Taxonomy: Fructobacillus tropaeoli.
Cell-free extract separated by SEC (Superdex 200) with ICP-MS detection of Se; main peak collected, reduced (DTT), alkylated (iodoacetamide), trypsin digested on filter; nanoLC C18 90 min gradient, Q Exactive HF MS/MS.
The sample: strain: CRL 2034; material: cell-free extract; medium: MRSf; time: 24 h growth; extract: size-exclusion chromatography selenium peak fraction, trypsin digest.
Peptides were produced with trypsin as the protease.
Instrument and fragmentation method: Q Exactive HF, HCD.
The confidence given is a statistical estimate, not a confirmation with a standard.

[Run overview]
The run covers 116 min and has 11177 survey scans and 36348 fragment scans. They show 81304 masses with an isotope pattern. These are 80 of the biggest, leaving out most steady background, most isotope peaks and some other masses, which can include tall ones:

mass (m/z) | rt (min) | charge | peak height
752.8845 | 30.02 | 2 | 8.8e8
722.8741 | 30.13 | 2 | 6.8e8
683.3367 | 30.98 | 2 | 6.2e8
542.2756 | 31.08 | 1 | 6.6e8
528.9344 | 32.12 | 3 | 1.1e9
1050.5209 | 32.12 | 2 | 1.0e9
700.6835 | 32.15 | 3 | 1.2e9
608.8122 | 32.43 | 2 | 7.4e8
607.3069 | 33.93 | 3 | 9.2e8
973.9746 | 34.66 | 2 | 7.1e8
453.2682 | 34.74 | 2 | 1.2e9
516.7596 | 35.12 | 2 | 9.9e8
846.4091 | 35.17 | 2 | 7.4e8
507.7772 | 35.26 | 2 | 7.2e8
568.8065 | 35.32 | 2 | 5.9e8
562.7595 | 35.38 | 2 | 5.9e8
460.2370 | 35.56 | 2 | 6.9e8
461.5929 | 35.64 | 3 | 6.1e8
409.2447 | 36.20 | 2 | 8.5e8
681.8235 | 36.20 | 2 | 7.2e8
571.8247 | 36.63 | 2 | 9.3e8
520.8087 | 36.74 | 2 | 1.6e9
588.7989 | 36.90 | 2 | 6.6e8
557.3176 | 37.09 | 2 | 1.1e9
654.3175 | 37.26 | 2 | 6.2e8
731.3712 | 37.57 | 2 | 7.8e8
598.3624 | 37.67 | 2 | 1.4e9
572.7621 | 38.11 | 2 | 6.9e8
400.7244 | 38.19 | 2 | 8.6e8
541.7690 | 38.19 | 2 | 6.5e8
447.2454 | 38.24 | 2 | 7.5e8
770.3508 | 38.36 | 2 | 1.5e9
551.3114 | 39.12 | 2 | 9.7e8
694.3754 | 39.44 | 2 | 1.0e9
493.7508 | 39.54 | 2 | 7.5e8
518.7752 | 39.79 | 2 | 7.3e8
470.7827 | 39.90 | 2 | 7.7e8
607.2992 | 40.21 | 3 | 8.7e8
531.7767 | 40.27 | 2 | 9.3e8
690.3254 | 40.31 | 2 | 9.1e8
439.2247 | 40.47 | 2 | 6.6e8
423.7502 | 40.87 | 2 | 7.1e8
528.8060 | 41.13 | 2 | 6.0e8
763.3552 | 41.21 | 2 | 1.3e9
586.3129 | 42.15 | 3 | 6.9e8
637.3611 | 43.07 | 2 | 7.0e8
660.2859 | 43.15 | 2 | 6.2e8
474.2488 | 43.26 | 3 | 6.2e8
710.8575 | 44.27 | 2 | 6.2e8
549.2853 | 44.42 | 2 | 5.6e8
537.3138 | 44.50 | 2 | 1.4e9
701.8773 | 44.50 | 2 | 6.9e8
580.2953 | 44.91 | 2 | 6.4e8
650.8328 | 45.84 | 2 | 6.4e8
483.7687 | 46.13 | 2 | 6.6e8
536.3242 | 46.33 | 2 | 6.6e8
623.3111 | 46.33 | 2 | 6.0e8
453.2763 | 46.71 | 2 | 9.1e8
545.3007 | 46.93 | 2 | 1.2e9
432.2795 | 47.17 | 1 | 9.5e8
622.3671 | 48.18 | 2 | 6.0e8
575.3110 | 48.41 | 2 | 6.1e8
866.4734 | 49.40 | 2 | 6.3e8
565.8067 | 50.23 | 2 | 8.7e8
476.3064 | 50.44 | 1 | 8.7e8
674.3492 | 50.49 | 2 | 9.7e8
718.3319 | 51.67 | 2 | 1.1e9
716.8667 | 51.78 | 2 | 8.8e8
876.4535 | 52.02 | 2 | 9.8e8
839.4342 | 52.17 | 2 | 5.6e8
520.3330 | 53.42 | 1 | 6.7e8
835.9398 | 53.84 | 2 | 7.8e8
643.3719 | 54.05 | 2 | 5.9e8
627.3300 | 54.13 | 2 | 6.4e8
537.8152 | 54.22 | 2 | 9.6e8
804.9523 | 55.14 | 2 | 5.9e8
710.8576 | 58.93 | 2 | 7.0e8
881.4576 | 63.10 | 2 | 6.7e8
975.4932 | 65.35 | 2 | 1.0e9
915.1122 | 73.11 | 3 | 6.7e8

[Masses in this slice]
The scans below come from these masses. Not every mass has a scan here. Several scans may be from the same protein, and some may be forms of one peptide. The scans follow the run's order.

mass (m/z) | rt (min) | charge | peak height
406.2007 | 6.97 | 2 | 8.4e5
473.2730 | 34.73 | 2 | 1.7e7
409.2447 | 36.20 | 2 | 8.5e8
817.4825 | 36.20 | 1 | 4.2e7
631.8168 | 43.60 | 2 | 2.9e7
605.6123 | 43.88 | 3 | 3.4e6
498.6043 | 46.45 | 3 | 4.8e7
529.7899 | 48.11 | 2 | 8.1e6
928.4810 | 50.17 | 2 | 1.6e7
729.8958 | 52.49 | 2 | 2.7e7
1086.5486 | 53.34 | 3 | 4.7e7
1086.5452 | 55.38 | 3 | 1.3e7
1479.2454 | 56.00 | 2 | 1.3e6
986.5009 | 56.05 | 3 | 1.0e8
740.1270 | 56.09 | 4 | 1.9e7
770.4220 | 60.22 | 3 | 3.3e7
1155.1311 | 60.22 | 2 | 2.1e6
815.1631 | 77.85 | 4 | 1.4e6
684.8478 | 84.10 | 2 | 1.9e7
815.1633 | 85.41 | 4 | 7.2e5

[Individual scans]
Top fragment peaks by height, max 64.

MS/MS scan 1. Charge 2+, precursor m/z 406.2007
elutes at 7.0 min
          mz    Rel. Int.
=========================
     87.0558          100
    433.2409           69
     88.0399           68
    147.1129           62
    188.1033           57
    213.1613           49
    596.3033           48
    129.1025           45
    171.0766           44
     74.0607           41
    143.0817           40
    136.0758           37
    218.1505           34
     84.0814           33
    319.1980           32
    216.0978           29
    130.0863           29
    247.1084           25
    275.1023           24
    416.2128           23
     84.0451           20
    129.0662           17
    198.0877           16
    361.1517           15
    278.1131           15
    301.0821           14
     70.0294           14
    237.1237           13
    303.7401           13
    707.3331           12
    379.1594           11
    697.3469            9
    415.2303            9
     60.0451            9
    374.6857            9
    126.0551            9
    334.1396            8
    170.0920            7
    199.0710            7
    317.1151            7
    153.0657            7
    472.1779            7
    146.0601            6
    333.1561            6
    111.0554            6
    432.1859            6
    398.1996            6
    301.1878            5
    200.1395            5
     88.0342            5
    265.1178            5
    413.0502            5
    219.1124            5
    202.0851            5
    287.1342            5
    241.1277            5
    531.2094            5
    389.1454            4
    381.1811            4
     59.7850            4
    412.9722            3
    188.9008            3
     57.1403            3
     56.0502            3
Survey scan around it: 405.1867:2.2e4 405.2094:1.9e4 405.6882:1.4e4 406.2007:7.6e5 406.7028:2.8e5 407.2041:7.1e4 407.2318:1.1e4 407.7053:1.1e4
Matched peaks: 147.1129 y1 +K | 218.1505 y2 +A | 319.1980 y3 +T | 433.2409 y4 +N | 596.3033 y5 +Y | 697.3469 y6 +T | 216.0978 b2 +NT | 379.1594 b3 +Y | 129.1025 y1-H2O | 130.0863 y1-NH3 | 200.1395 y2-H2O | 301.1878 y3-H2O | 415.2303 y4-H2O | 416.2128 y4-NH3 | 198.0877 b2-H2O | 199.0710 b2-NH3 | 361.1517 b3-H2O | 87.0558 a1 | 188.1033 a2 | 237.1237 TY-CO internal | 247.1084 TY-H2O internal | 265.1178 TY internal | 278.1131 YN internal | 287.1342 NTA internal | 74.0607 immonium T | 84.0814 immonium K-NH3 | 136.0758 immonium Y
Assignment: NTYNTAK, 0.99

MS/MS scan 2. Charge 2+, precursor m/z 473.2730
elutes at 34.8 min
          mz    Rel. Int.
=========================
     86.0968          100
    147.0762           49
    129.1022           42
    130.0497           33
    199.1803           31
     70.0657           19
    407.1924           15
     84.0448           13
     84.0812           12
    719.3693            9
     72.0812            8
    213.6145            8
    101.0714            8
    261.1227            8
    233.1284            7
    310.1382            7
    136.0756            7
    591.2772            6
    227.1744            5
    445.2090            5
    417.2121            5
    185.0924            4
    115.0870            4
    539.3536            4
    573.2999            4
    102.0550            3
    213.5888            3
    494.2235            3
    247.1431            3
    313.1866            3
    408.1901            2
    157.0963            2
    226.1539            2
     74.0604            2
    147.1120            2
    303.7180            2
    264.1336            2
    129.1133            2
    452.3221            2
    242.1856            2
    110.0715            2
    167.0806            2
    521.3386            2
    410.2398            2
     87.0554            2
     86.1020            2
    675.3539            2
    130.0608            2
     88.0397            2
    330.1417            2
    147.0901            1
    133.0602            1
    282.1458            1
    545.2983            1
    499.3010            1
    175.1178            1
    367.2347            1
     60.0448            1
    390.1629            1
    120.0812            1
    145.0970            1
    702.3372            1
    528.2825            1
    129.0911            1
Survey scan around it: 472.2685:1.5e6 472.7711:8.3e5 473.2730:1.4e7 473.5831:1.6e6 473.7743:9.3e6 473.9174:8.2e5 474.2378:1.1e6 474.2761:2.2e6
Matched peaks: 147.0762 y1 +Q | 310.1382 y2 +Y | 407.1924 y3 +P | 494.2235 y4 +S | 591.2772 y5 +P | 719.3693 y6 +K | 227.1744 b2 +LL | 452.3221 b4 +KP | 539.3536 b5 +S | 130.0497 y1-NH3 | 390.1629 y3-NH3 | 702.3372 y6-NH3 | 521.3386 b5-H2O | 199.1803 a2 | 157.0963 PS-CO internal | 167.0806 PS-H2O internal | 185.0924 PS internal | 226.1539 KP internal | 233.1284 PY-CO internal | 242.1856 LK internal | 261.1227 PY internal | 264.1336 PSP-H2O internal | 282.1458 PSP internal | 313.1866 KPS internal | 410.2398 KPSP internal | 445.2090 PSPY internal | 60.0448 immonium S | 70.0657 immonium P | 84.0448 immonium Q-NH3 | 84.0812 immonium K-NH3 | 86.0968 immonium L/I | 101.0714 immonium Q | 136.0756 immonium Y
Assignment: LLKPSPYQ, 0.99

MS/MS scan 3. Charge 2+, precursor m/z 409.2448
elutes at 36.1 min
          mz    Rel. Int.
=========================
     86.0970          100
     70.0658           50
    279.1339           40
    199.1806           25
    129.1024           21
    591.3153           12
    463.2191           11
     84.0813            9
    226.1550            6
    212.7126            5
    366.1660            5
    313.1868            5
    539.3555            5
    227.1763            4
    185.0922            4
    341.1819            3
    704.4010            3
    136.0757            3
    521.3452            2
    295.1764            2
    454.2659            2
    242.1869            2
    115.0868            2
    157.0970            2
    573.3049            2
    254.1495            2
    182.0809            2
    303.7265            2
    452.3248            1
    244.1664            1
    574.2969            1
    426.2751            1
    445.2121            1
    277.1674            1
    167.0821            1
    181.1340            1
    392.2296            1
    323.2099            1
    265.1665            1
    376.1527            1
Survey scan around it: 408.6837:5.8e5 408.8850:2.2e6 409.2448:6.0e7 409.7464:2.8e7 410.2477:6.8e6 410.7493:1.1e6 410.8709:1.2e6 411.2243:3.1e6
Against scan 2, the neutral mass is about 128.06 Da lighter. Shared peaks include that scan's b2, b4 and b5. Moved by the same mass: scan 2's y2 to 182.0809 (y1 here), y3 to 279.1339 (y2 here), y4 to 366.1660 (y3 here), y5 to 463.2191 (y4 here), y6 to 591.3153 (y5 here).
Matched peaks: 182.0809 y1 +Y | 279.1339 y2 +P | 366.1660 y3 +S | 463.2191 y4 +P | 591.3153 y5 +K | 704.4010 y6 +L | 227.1763 b2 +LL | 452.3248 b4 +KP | 539.3555 b5 +S | 445.2121 y4-H2O | 573.3049 y5-H2O | 521.3452 b5-H2O | 199.1806 a2 | 157.0970 PS-CO internal | 167.0821 PS-H2O internal | 185.0922 PS internal | 226.1550 KP internal | 242.1869 LK internal | 295.1764 KPS-H2O internal | 313.1868 KPS internal | 70.0658 immonium P | 84.0813 immonium K-NH3 | 86.0970 immonium L/I | 136.0757 immonium Y
Assignment: LLKPSPY, 0.99

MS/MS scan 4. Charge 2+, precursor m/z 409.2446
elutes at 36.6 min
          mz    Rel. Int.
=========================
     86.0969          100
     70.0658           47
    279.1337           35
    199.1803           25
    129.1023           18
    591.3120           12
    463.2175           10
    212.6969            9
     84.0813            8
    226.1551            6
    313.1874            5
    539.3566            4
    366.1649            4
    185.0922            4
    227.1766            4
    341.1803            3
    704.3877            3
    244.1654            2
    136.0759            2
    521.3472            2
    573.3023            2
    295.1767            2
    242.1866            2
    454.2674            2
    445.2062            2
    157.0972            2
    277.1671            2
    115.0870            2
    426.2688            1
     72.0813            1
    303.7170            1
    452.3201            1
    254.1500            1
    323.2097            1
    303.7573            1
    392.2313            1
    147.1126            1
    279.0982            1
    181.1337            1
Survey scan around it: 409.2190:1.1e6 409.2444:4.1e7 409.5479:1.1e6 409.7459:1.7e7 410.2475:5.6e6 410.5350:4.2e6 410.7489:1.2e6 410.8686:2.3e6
The same precursor as scan 3 and at about the same time. Recurring here: scan 3's b2, b4, b5, y2, y3, y4, y5 and y6.
Matched peaks: 279.1337 y2 +PY | 366.1649 y3 +S | 463.2175 y4 +P | 591.3120 y5 +K | 704.3877 y6 +L | 227.1766 b2 +LL | 452.3201 b4 +KP | 539.3566 b5 +S | 445.2062 y4-H2O | 573.3023 y5-H2O | 521.3472 b5-H2O | 199.1803 a2 | 157.0972 PS-CO internal | 185.0922 PS internal | 226.1551 KP internal | 242.1866 LK internal | 295.1767 KPS-H2O internal | 313.1874 KPS internal | 426.2688 LKPS internal | 70.0658 immonium P | 84.0813 immonium K-NH3 | 86.0969 immonium L/I | 136.0759 immonium Y
Assignment: LLKPSPY, 0.98

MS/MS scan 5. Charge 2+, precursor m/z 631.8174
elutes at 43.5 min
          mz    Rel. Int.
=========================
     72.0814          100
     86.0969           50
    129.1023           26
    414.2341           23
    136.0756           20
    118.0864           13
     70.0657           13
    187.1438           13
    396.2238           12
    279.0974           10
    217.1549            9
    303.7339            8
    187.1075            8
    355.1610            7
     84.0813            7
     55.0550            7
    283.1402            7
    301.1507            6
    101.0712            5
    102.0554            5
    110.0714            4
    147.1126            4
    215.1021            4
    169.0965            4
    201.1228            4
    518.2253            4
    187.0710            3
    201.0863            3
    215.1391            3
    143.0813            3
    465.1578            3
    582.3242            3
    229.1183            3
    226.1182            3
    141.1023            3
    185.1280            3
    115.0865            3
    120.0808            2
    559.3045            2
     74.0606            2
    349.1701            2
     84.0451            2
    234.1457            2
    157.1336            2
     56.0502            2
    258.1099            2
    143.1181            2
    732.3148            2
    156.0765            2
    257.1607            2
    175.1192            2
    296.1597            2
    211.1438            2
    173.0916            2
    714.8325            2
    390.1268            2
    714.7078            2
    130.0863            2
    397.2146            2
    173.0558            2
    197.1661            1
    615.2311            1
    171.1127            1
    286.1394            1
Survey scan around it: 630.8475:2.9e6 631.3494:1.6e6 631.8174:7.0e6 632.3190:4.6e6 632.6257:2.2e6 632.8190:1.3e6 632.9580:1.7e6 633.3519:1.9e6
Matched peaks: 118.0864 y1 +V | 217.1549 y2 +V | 173.0558 b2 +GD | 301.1507 b3 +K | 414.2341 b4 +I | 582.3242 b6 +PA | 283.1402 b3-H2O | 396.2238 b4-H2O | 141.1023 PA-CO internal | 169.0965 PA internal | 187.0710 GE internal | 187.1075 DV-CO internal | 211.1438 IP internal | 215.1021 DV internal | 226.1182 PAG internal | 258.1099 AGE internal | 279.0974 YD internal | 355.1610 PAGE internal | 518.2253 PAGEY internal | 70.0657 immonium P | 72.0814 immonium V | 84.0451 immonium E-H2O | 84.0813 immonium K-NH3 | 86.0969 immonium L/I | 102.0554 immonium E | 136.0756 immonium Y
Assignment: GDKIPAGEYDVV, 0.99

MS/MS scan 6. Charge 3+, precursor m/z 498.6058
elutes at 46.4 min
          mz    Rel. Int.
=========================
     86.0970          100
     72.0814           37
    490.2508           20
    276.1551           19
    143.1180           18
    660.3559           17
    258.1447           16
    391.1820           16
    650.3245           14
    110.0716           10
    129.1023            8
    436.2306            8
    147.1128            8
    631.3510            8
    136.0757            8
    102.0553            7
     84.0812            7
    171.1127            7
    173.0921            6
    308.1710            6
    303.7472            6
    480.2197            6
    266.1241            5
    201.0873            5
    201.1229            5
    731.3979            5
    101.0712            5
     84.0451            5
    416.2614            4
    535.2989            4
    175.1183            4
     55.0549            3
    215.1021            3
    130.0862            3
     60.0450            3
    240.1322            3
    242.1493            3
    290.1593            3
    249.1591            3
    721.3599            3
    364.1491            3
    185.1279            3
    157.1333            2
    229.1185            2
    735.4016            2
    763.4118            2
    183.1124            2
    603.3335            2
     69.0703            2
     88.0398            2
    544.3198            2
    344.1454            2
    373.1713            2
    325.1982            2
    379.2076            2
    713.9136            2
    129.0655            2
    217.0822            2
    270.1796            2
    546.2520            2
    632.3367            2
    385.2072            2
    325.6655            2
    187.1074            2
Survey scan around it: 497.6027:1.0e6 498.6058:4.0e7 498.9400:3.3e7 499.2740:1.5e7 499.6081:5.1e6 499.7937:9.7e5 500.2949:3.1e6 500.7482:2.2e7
Matched peaks: 147.1128 y1 +K | 276.1551 y2 +E | 391.1820 y3 +D | 490.2508 y4 +V | 603.3335 y5 +I | 660.3559 y6 +G | 731.3979 y7 +A | 171.1127 b2 +GI | 308.1710 b3 +H | 436.2306 b4 +Q | 535.2989 b5 +V | 650.3245 b6 +D | 325.6655 b6^2 | 763.4118 b7 +L | 129.1023 y1-H2O | 130.0862 y1-NH3 | 258.1447 y2-H2O | 373.1713 y3-H2O | 290.1593 b3-H2O | 143.1180 a2 | 129.0655 AG internal | 157.1333 LA-CO internal | 185.1279 LA internal | 187.1074 VD-CO internal | 201.1229 DL-CO internal | 215.1021 VD internal | 229.1185 DL internal | 242.1493 LAG internal | 266.1241 HQ internal | 270.1796 GIV internal | 344.1454 VDE internal | 379.2076 IHQ internal | 385.2072 GIVD internal | 480.2197 HQVD internal | 72.0814 immonium V | 84.0451 immonium E-H2O | 84.0812 immonium K-NH3 | 86.0970 immonium L/I | 88.0398 immonium D | 101.0712 immonium Q | 102.0553 immonium E | 110.0716 immonium H
Assignment: GIHQVDLAGIVDEK, 0.99

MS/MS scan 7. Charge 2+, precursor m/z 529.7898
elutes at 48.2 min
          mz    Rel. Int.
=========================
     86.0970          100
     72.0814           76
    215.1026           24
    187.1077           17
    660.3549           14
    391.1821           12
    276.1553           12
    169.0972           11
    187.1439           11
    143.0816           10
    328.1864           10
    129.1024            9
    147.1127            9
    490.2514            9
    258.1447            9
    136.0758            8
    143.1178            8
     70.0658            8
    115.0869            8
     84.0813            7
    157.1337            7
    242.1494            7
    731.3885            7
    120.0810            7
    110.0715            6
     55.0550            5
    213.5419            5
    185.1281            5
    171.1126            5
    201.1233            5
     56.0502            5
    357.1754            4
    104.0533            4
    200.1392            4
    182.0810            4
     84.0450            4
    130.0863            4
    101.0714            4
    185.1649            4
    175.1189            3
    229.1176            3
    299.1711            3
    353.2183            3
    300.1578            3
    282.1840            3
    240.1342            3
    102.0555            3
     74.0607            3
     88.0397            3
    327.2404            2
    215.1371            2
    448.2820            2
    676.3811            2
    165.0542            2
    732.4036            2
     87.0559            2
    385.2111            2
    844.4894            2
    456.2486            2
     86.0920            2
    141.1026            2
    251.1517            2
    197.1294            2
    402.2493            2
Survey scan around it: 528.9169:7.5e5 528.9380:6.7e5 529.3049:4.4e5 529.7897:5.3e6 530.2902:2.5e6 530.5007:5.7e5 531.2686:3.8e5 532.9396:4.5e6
Relative to scan 6, this peptide measures about 435.23 Da lighter. The peaks in common include that scan's y1, y2, y3, y4, y6 and y7. Shifted by that mass: that scan's b7 to 328.1864 (b3 here).
Matched peaks: 147.1127 y1 +K | 276.1553 y2 +E | 391.1821 y3 +D | 490.2514 y4 +V | 660.3549 y6 +GI | 731.3885 y7 +A | 215.1026 b2 +VD | 328.1864 b3 +L | 456.2486 b5 +AG | 129.1024 y1-H2O | 130.0863 y1-NH3 | 258.1447 y2-H2O | 187.1077 a2 | 143.1178 GI-CO internal | 157.1337 LA-CO internal | 171.1126 GI internal | 185.1281 LA internal | 201.1233 DL-CO internal | 229.1176 DL internal | 242.1494 LAG internal | 300.1578 DLA internal | 357.1754 DLAG internal | 385.2111 GIVD internal | 72.0814 immonium V | 84.0450 immonium E-H2O | 84.0813 immonium K-NH3 | 86.0970 immonium L/I | 88.0397 immonium D | 102.0555 immonium E
Assignment: VDLAGIVDEK, 0.99

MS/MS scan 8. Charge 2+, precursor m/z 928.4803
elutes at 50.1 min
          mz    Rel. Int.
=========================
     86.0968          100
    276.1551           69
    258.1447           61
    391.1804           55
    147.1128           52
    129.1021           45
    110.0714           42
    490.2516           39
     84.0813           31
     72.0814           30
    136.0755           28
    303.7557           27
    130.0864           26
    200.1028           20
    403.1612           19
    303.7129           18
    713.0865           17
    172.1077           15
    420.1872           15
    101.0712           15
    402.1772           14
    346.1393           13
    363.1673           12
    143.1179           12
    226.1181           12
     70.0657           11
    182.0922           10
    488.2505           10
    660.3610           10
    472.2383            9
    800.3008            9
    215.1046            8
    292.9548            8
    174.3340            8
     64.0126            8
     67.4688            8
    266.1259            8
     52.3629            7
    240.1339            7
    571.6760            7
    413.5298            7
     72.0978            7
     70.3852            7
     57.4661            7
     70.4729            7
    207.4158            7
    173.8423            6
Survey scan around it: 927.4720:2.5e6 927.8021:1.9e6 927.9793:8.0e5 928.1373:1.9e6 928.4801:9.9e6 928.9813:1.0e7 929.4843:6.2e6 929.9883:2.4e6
Compared with scan 6, this peptide measures about 362.15 Da heavier. Shared peaks include that scan's y1, y2, y3, y4 and y6.
Matched peaks: 147.1128 y1 +K | 276.1551 y2 +E | 391.1804 y3 +D | 490.2516 y4 +V | 660.3610 y6 +GI | 200.1028 b2 +QA | 363.1673 b3 +Y | 420.1872 b4 +G | 129.1021 y1-H2O | 130.0864 y1-NH3 | 258.1447 y2-H2O | 472.2383 y4-H2O | 182.0922 b2-H2O | 346.1393 b3-NH3 | 402.1772 b4-H2O | 403.1612 b4-NH3 | 101.0712 a1 | 172.1077 a2 | 215.1046 VD internal | 266.1259 HQ internal | 72.0814 immonium V | 84.0813 immonium K-NH3 | 86.0968 immonium L/I | 110.0714 immonium H | 136.0755 immonium Y
Assignment: QAYGIHQVDLAGIVDEK, 0.99

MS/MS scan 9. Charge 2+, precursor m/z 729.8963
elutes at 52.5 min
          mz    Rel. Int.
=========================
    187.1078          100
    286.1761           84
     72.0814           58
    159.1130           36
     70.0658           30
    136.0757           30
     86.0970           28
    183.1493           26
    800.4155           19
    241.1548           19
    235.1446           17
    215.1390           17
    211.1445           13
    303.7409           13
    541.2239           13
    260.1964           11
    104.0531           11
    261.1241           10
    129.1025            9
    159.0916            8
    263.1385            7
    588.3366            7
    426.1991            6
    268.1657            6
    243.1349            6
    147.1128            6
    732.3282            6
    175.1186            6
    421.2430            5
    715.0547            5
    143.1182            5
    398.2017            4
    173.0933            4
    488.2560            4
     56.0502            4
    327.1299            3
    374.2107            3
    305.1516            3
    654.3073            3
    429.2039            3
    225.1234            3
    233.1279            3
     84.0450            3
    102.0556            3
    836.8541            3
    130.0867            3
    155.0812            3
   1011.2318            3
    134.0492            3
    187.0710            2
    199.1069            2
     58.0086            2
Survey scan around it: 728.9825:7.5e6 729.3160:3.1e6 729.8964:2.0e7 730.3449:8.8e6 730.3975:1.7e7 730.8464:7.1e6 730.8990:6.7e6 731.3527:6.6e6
Matched peaks: 147.1128 y1 +K | 260.1964 y2 +L | 588.3366 y5 +NVD | 800.4155 y7 +PD | 187.1078 b2 +SV | 286.1761 b3 +V | 129.1025 y1-H2O | 130.0867 y1-NH3 | 268.1657 b3-H2O | 159.1130 a2 | 183.1493 PI-CO internal | 211.1445 PI internal | 233.1279 YP-CO internal | 235.1446 VY-CO internal | 261.1241 YP internal | 263.1385 VY internal | 327.1299 PDN internal | 426.1991 PDNV internal | 541.2239 PDNVD internal | 654.3073 PDNVDL internal | 70.0658 immonium P | 72.0814 immonium V | 86.0970 immonium L/I | 136.0757 immonium Y
Assignment: SVVYPIPDNVDLK, 0.99

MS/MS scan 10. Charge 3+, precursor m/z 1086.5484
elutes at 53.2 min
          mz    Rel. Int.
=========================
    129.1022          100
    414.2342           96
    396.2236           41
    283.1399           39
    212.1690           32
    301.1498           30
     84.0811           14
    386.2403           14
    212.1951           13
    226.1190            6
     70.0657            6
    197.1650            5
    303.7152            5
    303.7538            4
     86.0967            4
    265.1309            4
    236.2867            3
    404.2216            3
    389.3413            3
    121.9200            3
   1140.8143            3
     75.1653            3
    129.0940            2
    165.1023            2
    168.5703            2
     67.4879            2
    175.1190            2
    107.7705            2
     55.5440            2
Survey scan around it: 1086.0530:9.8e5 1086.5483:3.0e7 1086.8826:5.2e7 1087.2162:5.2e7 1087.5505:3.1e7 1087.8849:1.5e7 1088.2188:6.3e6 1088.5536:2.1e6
Matched peaks: 175.1190 y1 +R | 404.2216 y4 +ASA | 301.1498 b3 +GDK | 414.2342 b4 +I | 283.1399 b3-H2O | 396.2236 b4-H2O | 386.2403 a4 | 226.1190 PAG internal | 70.0657 immonium P | 84.0811 immonium K-NH3 | 86.0967 immonium L/I
Assignment: GDKIPAGEYDVVIEAVGRPETQESAIEASAR, 0.60

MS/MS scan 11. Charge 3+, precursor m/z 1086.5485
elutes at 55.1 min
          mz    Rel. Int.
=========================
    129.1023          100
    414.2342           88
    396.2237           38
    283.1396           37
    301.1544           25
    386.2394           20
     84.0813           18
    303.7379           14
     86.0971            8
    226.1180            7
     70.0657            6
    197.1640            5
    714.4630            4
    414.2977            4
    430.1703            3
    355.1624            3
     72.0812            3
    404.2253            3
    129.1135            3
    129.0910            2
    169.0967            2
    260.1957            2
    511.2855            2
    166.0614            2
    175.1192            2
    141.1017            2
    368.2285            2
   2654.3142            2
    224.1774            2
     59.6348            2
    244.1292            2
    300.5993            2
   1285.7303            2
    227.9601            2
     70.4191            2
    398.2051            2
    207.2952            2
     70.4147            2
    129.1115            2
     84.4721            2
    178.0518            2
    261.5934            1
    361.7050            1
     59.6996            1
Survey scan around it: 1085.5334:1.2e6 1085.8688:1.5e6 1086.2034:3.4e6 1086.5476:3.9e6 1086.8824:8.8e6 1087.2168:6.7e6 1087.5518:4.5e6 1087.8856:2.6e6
Matched peaks: 175.1192 y1 +R | 404.2253 y4 +ASA | 301.1544 b3 +GDK | 414.2342 b4 +I | 511.2855 b5 +P | 283.1396 b3-H2O | 396.2237 b4-H2O | 386.2394 a4 | 141.1017 PA-CO internal | 169.0967 PA internal | 226.1180 PAG internal | 244.1292 DK internal | 355.1624 PAGE internal | 70.0657 immonium P | 72.0812 immonium V | 84.0813 immonium K-NH3 | 86.0971 immonium L/I | 129.1135 immonium R
Assignment: GDKIPAGEYDVVIEAVGRPETQESAIEASAR, 0.60

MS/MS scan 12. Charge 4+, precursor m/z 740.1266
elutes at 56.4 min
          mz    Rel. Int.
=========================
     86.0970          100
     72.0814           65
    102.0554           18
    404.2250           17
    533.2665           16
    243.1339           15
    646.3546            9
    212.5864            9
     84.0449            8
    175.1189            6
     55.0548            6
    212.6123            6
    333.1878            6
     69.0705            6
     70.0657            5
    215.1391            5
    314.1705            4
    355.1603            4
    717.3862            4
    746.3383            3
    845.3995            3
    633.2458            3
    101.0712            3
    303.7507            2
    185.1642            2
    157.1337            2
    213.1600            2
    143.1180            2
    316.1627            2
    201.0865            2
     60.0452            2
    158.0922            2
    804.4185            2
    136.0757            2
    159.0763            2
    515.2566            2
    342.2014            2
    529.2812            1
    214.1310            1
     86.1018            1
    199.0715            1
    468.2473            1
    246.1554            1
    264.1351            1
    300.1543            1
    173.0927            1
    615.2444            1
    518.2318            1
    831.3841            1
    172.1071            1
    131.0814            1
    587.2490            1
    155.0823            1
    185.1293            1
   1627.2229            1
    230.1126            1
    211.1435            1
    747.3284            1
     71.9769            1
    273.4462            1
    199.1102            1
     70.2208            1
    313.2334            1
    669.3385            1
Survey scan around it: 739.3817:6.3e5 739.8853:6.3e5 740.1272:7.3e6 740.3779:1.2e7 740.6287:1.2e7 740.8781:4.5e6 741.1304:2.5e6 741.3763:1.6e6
Matched peaks: 175.1189 y1 +R | 246.1554 y2 +A | 333.1878 y3 +S | 404.2250 y4 +A | 533.2665 y5 +E | 646.3546 y6 +I | 717.3862 y7 +A | 804.4185 y8 +S | 211.1435 b2 +IP | 468.2473 b5 +AGE | 746.3383 b7 +YD | 845.3995 b8 +V | 158.0922 y1-NH3 | 316.1627 y3-NH3 | 515.2566 y5-H2O | 131.0814 SA-CO internal | 157.1337 AI-CO internal | 159.0763 SA internal | 173.0927 EA-CO internal | 185.1293 AI internal | 185.1642 VI-CO internal | 201.0865 EA internal | 213.1600 VI internal | 214.1310 GR internal | 215.1391 IE-CO internal | 230.1126 TQ internal | 243.1339 IE internal | 300.1543 EAV internal | 314.1705 DVV internal | 342.2014 VIE internal | 355.1603 PAGE internal | 633.2458 PAGEYD internal | 60.0452 immonium S | 70.0657 immonium P | 72.0814 immonium V | 84.0449 immonium E-H2O | 86.0970 immonium L/I | 101.0712 immonium Q | 102.0554 immonium E | 136.0757 immonium Y
Assignment: IPAGEYDVVIEAVGRPETQESAIEASAR, 0.90

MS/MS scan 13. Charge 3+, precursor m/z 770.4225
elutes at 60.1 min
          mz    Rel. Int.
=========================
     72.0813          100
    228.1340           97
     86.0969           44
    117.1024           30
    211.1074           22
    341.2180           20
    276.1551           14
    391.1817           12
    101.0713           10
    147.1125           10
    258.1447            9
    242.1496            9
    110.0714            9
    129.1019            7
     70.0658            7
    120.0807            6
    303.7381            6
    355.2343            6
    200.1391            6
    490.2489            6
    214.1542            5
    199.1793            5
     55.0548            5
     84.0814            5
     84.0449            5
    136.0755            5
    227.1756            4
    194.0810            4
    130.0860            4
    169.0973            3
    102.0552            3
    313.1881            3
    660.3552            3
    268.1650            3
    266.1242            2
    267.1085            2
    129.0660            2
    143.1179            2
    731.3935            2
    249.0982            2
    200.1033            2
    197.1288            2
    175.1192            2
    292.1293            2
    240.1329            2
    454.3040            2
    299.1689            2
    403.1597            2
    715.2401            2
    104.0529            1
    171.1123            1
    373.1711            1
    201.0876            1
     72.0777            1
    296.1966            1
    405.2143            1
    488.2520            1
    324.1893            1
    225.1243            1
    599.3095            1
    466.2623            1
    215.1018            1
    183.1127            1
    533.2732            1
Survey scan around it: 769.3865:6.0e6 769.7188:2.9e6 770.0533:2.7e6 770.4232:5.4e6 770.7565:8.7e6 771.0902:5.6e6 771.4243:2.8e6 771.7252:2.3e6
Compared with scan 8, the neutral mass is about 453.30 Da heavier. The peaks in common include scan 8's y1, y2, y3, y4 and y6.
Matched peaks: 147.1125 y1 +K | 276.1551 y2 +E | 391.1817 y3 +D | 490.2489 y4 +V | 660.3552 y6 +GI | 731.3935 y7 +A | 228.1340 b2 +VQ | 341.2180 b3 +I | 454.3040 b4 +L | 129.1019 y1-H2O | 130.0860 y1-NH3 | 258.1447 y2-H2O | 373.1711 y3-H2O | 211.1074 b2-NH3 | 324.1893 b3-NH3 | 200.1391 a2 | 129.0660 AG internal | 143.1179 GI-CO internal | 171.1123 GI internal | 199.1793 IL-CO internal | 200.1033 QA internal | 214.1542 QI-CO internal | 215.1018 VD internal | 227.1756 IL internal | 242.1496 QI internal | 266.1242 HQ internal | 292.1293 AYG internal | 313.1881 LQA internal | 355.2343 QIL internal | 405.2143 AYGI internal | 72.0813 immonium V | 84.0449 immonium E-H2O | 84.0814 immonium K-NH3 | 86.0969 immonium L/I | 101.0713 immonium Q | 102.0552 immonium E | 110.0714 immonium H | 136.0755 immonium Y
Assignment: VQILQAYGIHQVDLAGIVDEK, 0.90

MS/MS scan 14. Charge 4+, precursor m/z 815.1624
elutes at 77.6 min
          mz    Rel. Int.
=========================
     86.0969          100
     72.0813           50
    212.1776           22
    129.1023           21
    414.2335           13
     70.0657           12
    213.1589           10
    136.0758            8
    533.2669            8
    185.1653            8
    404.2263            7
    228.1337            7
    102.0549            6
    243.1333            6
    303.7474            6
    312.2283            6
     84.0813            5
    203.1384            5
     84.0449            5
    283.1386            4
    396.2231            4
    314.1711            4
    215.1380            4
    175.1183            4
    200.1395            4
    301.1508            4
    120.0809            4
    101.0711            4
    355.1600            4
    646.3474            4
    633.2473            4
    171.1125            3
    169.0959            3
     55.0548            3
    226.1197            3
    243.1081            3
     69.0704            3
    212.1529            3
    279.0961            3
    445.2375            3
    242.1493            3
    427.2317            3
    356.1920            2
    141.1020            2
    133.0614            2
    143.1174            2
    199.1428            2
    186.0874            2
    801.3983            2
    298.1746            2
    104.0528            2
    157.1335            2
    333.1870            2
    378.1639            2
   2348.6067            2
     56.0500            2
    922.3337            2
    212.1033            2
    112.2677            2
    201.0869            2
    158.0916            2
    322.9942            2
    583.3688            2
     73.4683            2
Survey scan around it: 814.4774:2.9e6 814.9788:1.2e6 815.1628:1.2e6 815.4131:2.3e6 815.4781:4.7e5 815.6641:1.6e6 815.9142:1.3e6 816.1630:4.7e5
Relative to scan 12, this peptide measures about 300.14 Da heavier. Recurring here: scan 12's y1, y3, y4, y5 and y6.
Matched peaks: 175.1183 y1 +R | 333.1870 y3 +SA | 404.2263 y4 +A | 533.2669 y5 +E | 646.3474 y6 +I | 801.3983 y15^2 | 301.1508 b3 +GDK | 414.2335 b4 +I | 158.0916 y1-NH3 | 283.1386 b3-H2O | 396.2231 b4-H2O | 141.1020 PA-CO internal | 143.1174 AV-CO internal | 169.0959 PA internal | 171.1125 AV internal | 185.1653 VI-CO internal | 199.1428 VV internal | 201.0869 EA internal | 213.1589 VI internal | 215.1380 IE-CO internal | 226.1197 PAG internal | 228.1337 AVG internal | 243.1333 IE internal | 279.0961 YD internal | 312.2283 VVI internal | 314.1711 DVV internal | 355.1600 PAGE internal | 378.1639 YDV internal | 633.2473 PAGEYD internal | 70.0657 immonium P | 72.0813 immonium V | 84.0449 immonium E-H2O | 84.0813 immonium K-NH3 | 86.0969 immonium L/I | 101.0711 immonium Q | 102.0549 immonium E | 136.0758 immonium Y
Assignment: GDKIPAGEYDVVIEAVGRPETQESAIEASAR, 0.90

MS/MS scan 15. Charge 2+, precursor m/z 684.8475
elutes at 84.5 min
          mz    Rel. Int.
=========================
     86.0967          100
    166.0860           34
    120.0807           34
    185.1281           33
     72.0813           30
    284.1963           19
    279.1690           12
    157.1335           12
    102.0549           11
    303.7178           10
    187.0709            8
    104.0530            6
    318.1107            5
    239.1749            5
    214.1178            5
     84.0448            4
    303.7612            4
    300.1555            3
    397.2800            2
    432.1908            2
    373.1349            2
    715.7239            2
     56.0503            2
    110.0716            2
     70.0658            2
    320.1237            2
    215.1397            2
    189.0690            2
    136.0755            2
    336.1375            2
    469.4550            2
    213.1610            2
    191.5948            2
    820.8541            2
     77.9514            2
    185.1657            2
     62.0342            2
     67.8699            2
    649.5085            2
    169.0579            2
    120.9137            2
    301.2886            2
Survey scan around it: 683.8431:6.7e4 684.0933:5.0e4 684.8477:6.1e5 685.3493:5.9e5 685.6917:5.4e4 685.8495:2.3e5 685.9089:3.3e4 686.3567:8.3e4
Matched peaks: 166.0860 y1 +F | 279.1690 y2 +L | 185.1281 b2 +AL | 284.1963 b3 +V | 397.2800 b4 +I | 157.1335 a2 | 185.1657 LV-CO internal | 187.0709 GE internal | 189.0690 MG internal | 213.1610 LV internal | 300.1555 GEL internal | 318.1107 MGE internal | 320.1237 DGF internal | 336.1375 GFM internal | 72.0813 immonium V | 84.0448 immonium E-H2O | 86.0967 immonium L/I | 102.0549 immonium E | 104.0530 immonium M | 120.0807 immonium F
Assignment: ALVIGDGFMGELF, 0.60

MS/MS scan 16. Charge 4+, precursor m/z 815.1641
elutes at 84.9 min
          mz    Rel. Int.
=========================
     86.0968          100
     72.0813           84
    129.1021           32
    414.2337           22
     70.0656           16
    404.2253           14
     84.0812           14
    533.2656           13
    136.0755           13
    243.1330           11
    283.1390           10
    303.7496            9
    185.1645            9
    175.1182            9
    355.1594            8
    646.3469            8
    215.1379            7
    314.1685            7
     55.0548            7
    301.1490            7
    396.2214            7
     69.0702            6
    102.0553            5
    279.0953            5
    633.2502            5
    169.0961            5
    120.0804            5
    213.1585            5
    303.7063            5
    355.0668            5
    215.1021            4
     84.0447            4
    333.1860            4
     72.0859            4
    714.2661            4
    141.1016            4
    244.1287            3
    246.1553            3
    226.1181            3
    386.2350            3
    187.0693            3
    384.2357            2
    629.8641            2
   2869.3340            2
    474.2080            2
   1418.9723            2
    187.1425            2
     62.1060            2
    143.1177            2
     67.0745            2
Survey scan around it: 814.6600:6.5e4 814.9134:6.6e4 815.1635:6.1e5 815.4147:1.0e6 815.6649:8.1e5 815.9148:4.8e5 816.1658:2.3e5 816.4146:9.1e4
The same precursor as scan 14, but 7 min later. Shared peaks include that scan's b3, b4, y1, y3, y4, y5 and y6.
Matched peaks: 175.1182 y1 +R | 246.1553 y2 +A | 333.1860 y3 +S | 404.2253 y4 +A | 533.2656 y5 +E | 646.3469 y6 +I | 301.1490 b3 +GDK | 414.2337 b4 +I | 283.1390 b3-H2O | 396.2214 b4-H2O | 386.2350 a4 | 141.1016 PA-CO internal | 169.0961 PA internal | 185.1645 VI-CO internal | 187.0693 GE internal | 213.1585 VI internal | 215.1021 DV internal | 215.1379 IE-CO internal | 226.1181 PAG internal | 243.1330 IE internal | 244.1287 DK internal | 279.0953 YD internal | 314.1685 DVV internal | 355.1594 PAGE internal | 384.2357 AVGR internal | 633.2502 PAGEYD internal | 70.0656 immonium P | 72.0813 immonium V | 84.0447 immonium E-H2O | 84.0812 immonium K-NH3 | 86.0968 immonium L/I | 102.0553 immonium E | 136.0755 immonium Y
Assignment: GDKIPAGEYDVVIEAVGRPETQESAIEASAR, 0.90

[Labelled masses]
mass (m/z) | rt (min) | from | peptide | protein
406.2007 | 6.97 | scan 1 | NTYNTAK | Threonine dehydrogenase or Mannitol dehydrogenase (Mdh) (A0A3F3GZ18)
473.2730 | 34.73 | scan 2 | LLKPSPYQ | Threonine dehydrogenase or Mannitol dehydrogenase (Mdh) (A0A3F3GZ18)
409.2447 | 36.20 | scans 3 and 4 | LLKPSPY | Threonine dehydrogenase or Mannitol dehydrogenase (Mdh) (A0A3F3GZ18)
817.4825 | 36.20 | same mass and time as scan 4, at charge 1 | LLKPSPY | Threonine dehydrogenase or Mannitol dehydrogenase (Mdh) (A0A3F3GZ18)
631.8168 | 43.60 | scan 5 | GDKIPAGEYDVV | Threonine dehydrogenase or Mannitol dehydrogenase (Mdh) (A0A3F3GZ18)
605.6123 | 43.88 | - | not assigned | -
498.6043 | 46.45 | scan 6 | GIHQVDLAGIVDEK | Threonine dehydrogenase or Mannitol dehydrogenase (Mdh) (A0A3F3GZ18)
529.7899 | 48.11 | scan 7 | VDLAGIVDEK | Threonine dehydrogenase or Mannitol dehydrogenase (Mdh) (A0A3F3GZ18)
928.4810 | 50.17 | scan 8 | QAYGIHQVDLAGIVDEK | Threonine dehydrogenase or Mannitol dehydrogenase (Mdh) (A0A3F3GZ18)
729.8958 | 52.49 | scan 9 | SVVYPIPDNVDLK | Threonine dehydrogenase or Mannitol dehydrogenase (Mdh) (A0A3F3GZ18)
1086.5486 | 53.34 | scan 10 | GDKIPAGEYDVVIEAVGRPETQESAIEASAR (uncertain) | Threonine dehydrogenase or Mannitol dehydrogenase (Mdh) (A0A3F3GZ18), if the peptide is right
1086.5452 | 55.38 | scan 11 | GDKIPAGEYDVVIEAVGRPETQESAIEASAR (uncertain) | Threonine dehydrogenase or Mannitol dehydrogenase (Mdh) (A0A3F3GZ18), if the peptide is right
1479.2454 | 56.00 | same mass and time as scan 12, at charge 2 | IPAGEYDVVIEAVGRPETQESAIEASAR | Threonine dehydrogenase or Mannitol dehydrogenase (Mdh) (A0A3F3GZ18)
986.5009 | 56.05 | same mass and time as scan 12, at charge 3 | IPAGEYDVVIEAVGRPETQESAIEASAR | Threonine dehydrogenase or Mannitol dehydrogenase (Mdh) (A0A3F3GZ18)
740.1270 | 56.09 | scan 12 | IPAGEYDVVIEAVGRPETQESAIEASAR | Threonine dehydrogenase or Mannitol dehydrogenase (Mdh) (A0A3F3GZ18)
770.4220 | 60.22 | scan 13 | VQILQAYGIHQVDLAGIVDEK | Threonine dehydrogenase or Mannitol dehydrogenase (Mdh) (A0A3F3GZ18)
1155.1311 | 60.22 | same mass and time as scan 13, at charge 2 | VQILQAYGIHQVDLAGIVDEK | Threonine dehydrogenase or Mannitol dehydrogenase (Mdh) (A0A3F3GZ18)
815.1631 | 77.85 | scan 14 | GDKIPAGEYDVVIEAVGRPETQESAIEASAR | Threonine dehydrogenase or Mannitol dehydrogenase (Mdh) (A0A3F3GZ18)
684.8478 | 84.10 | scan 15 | ALVIGDGFMGELF (uncertain) | Threonine dehydrogenase or Mannitol dehydrogenase (Mdh) (A0A3F3GZ18), if the peptide is right
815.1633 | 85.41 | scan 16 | GDKIPAGEYDVVIEAVGRPETQESAIEASAR | Threonine dehydrogenase or Mannitol dehydrogenase (Mdh) (A0A3F3GZ18)

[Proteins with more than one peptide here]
- Scans 1, 2, 3, 4, 5, 6, 7, 8, 9, 12, 13, 14 and 16: 11 peptides of Threonine dehydrogenase or Mannitol dehydrogenase (Mdh) (FTRO_0013510, A0A3F3GZ18). These scans cover residues 128-140, 157-164, 179-199 and 211-248 of its 338 residues. Scans 10, 11 and 15 may belong here too.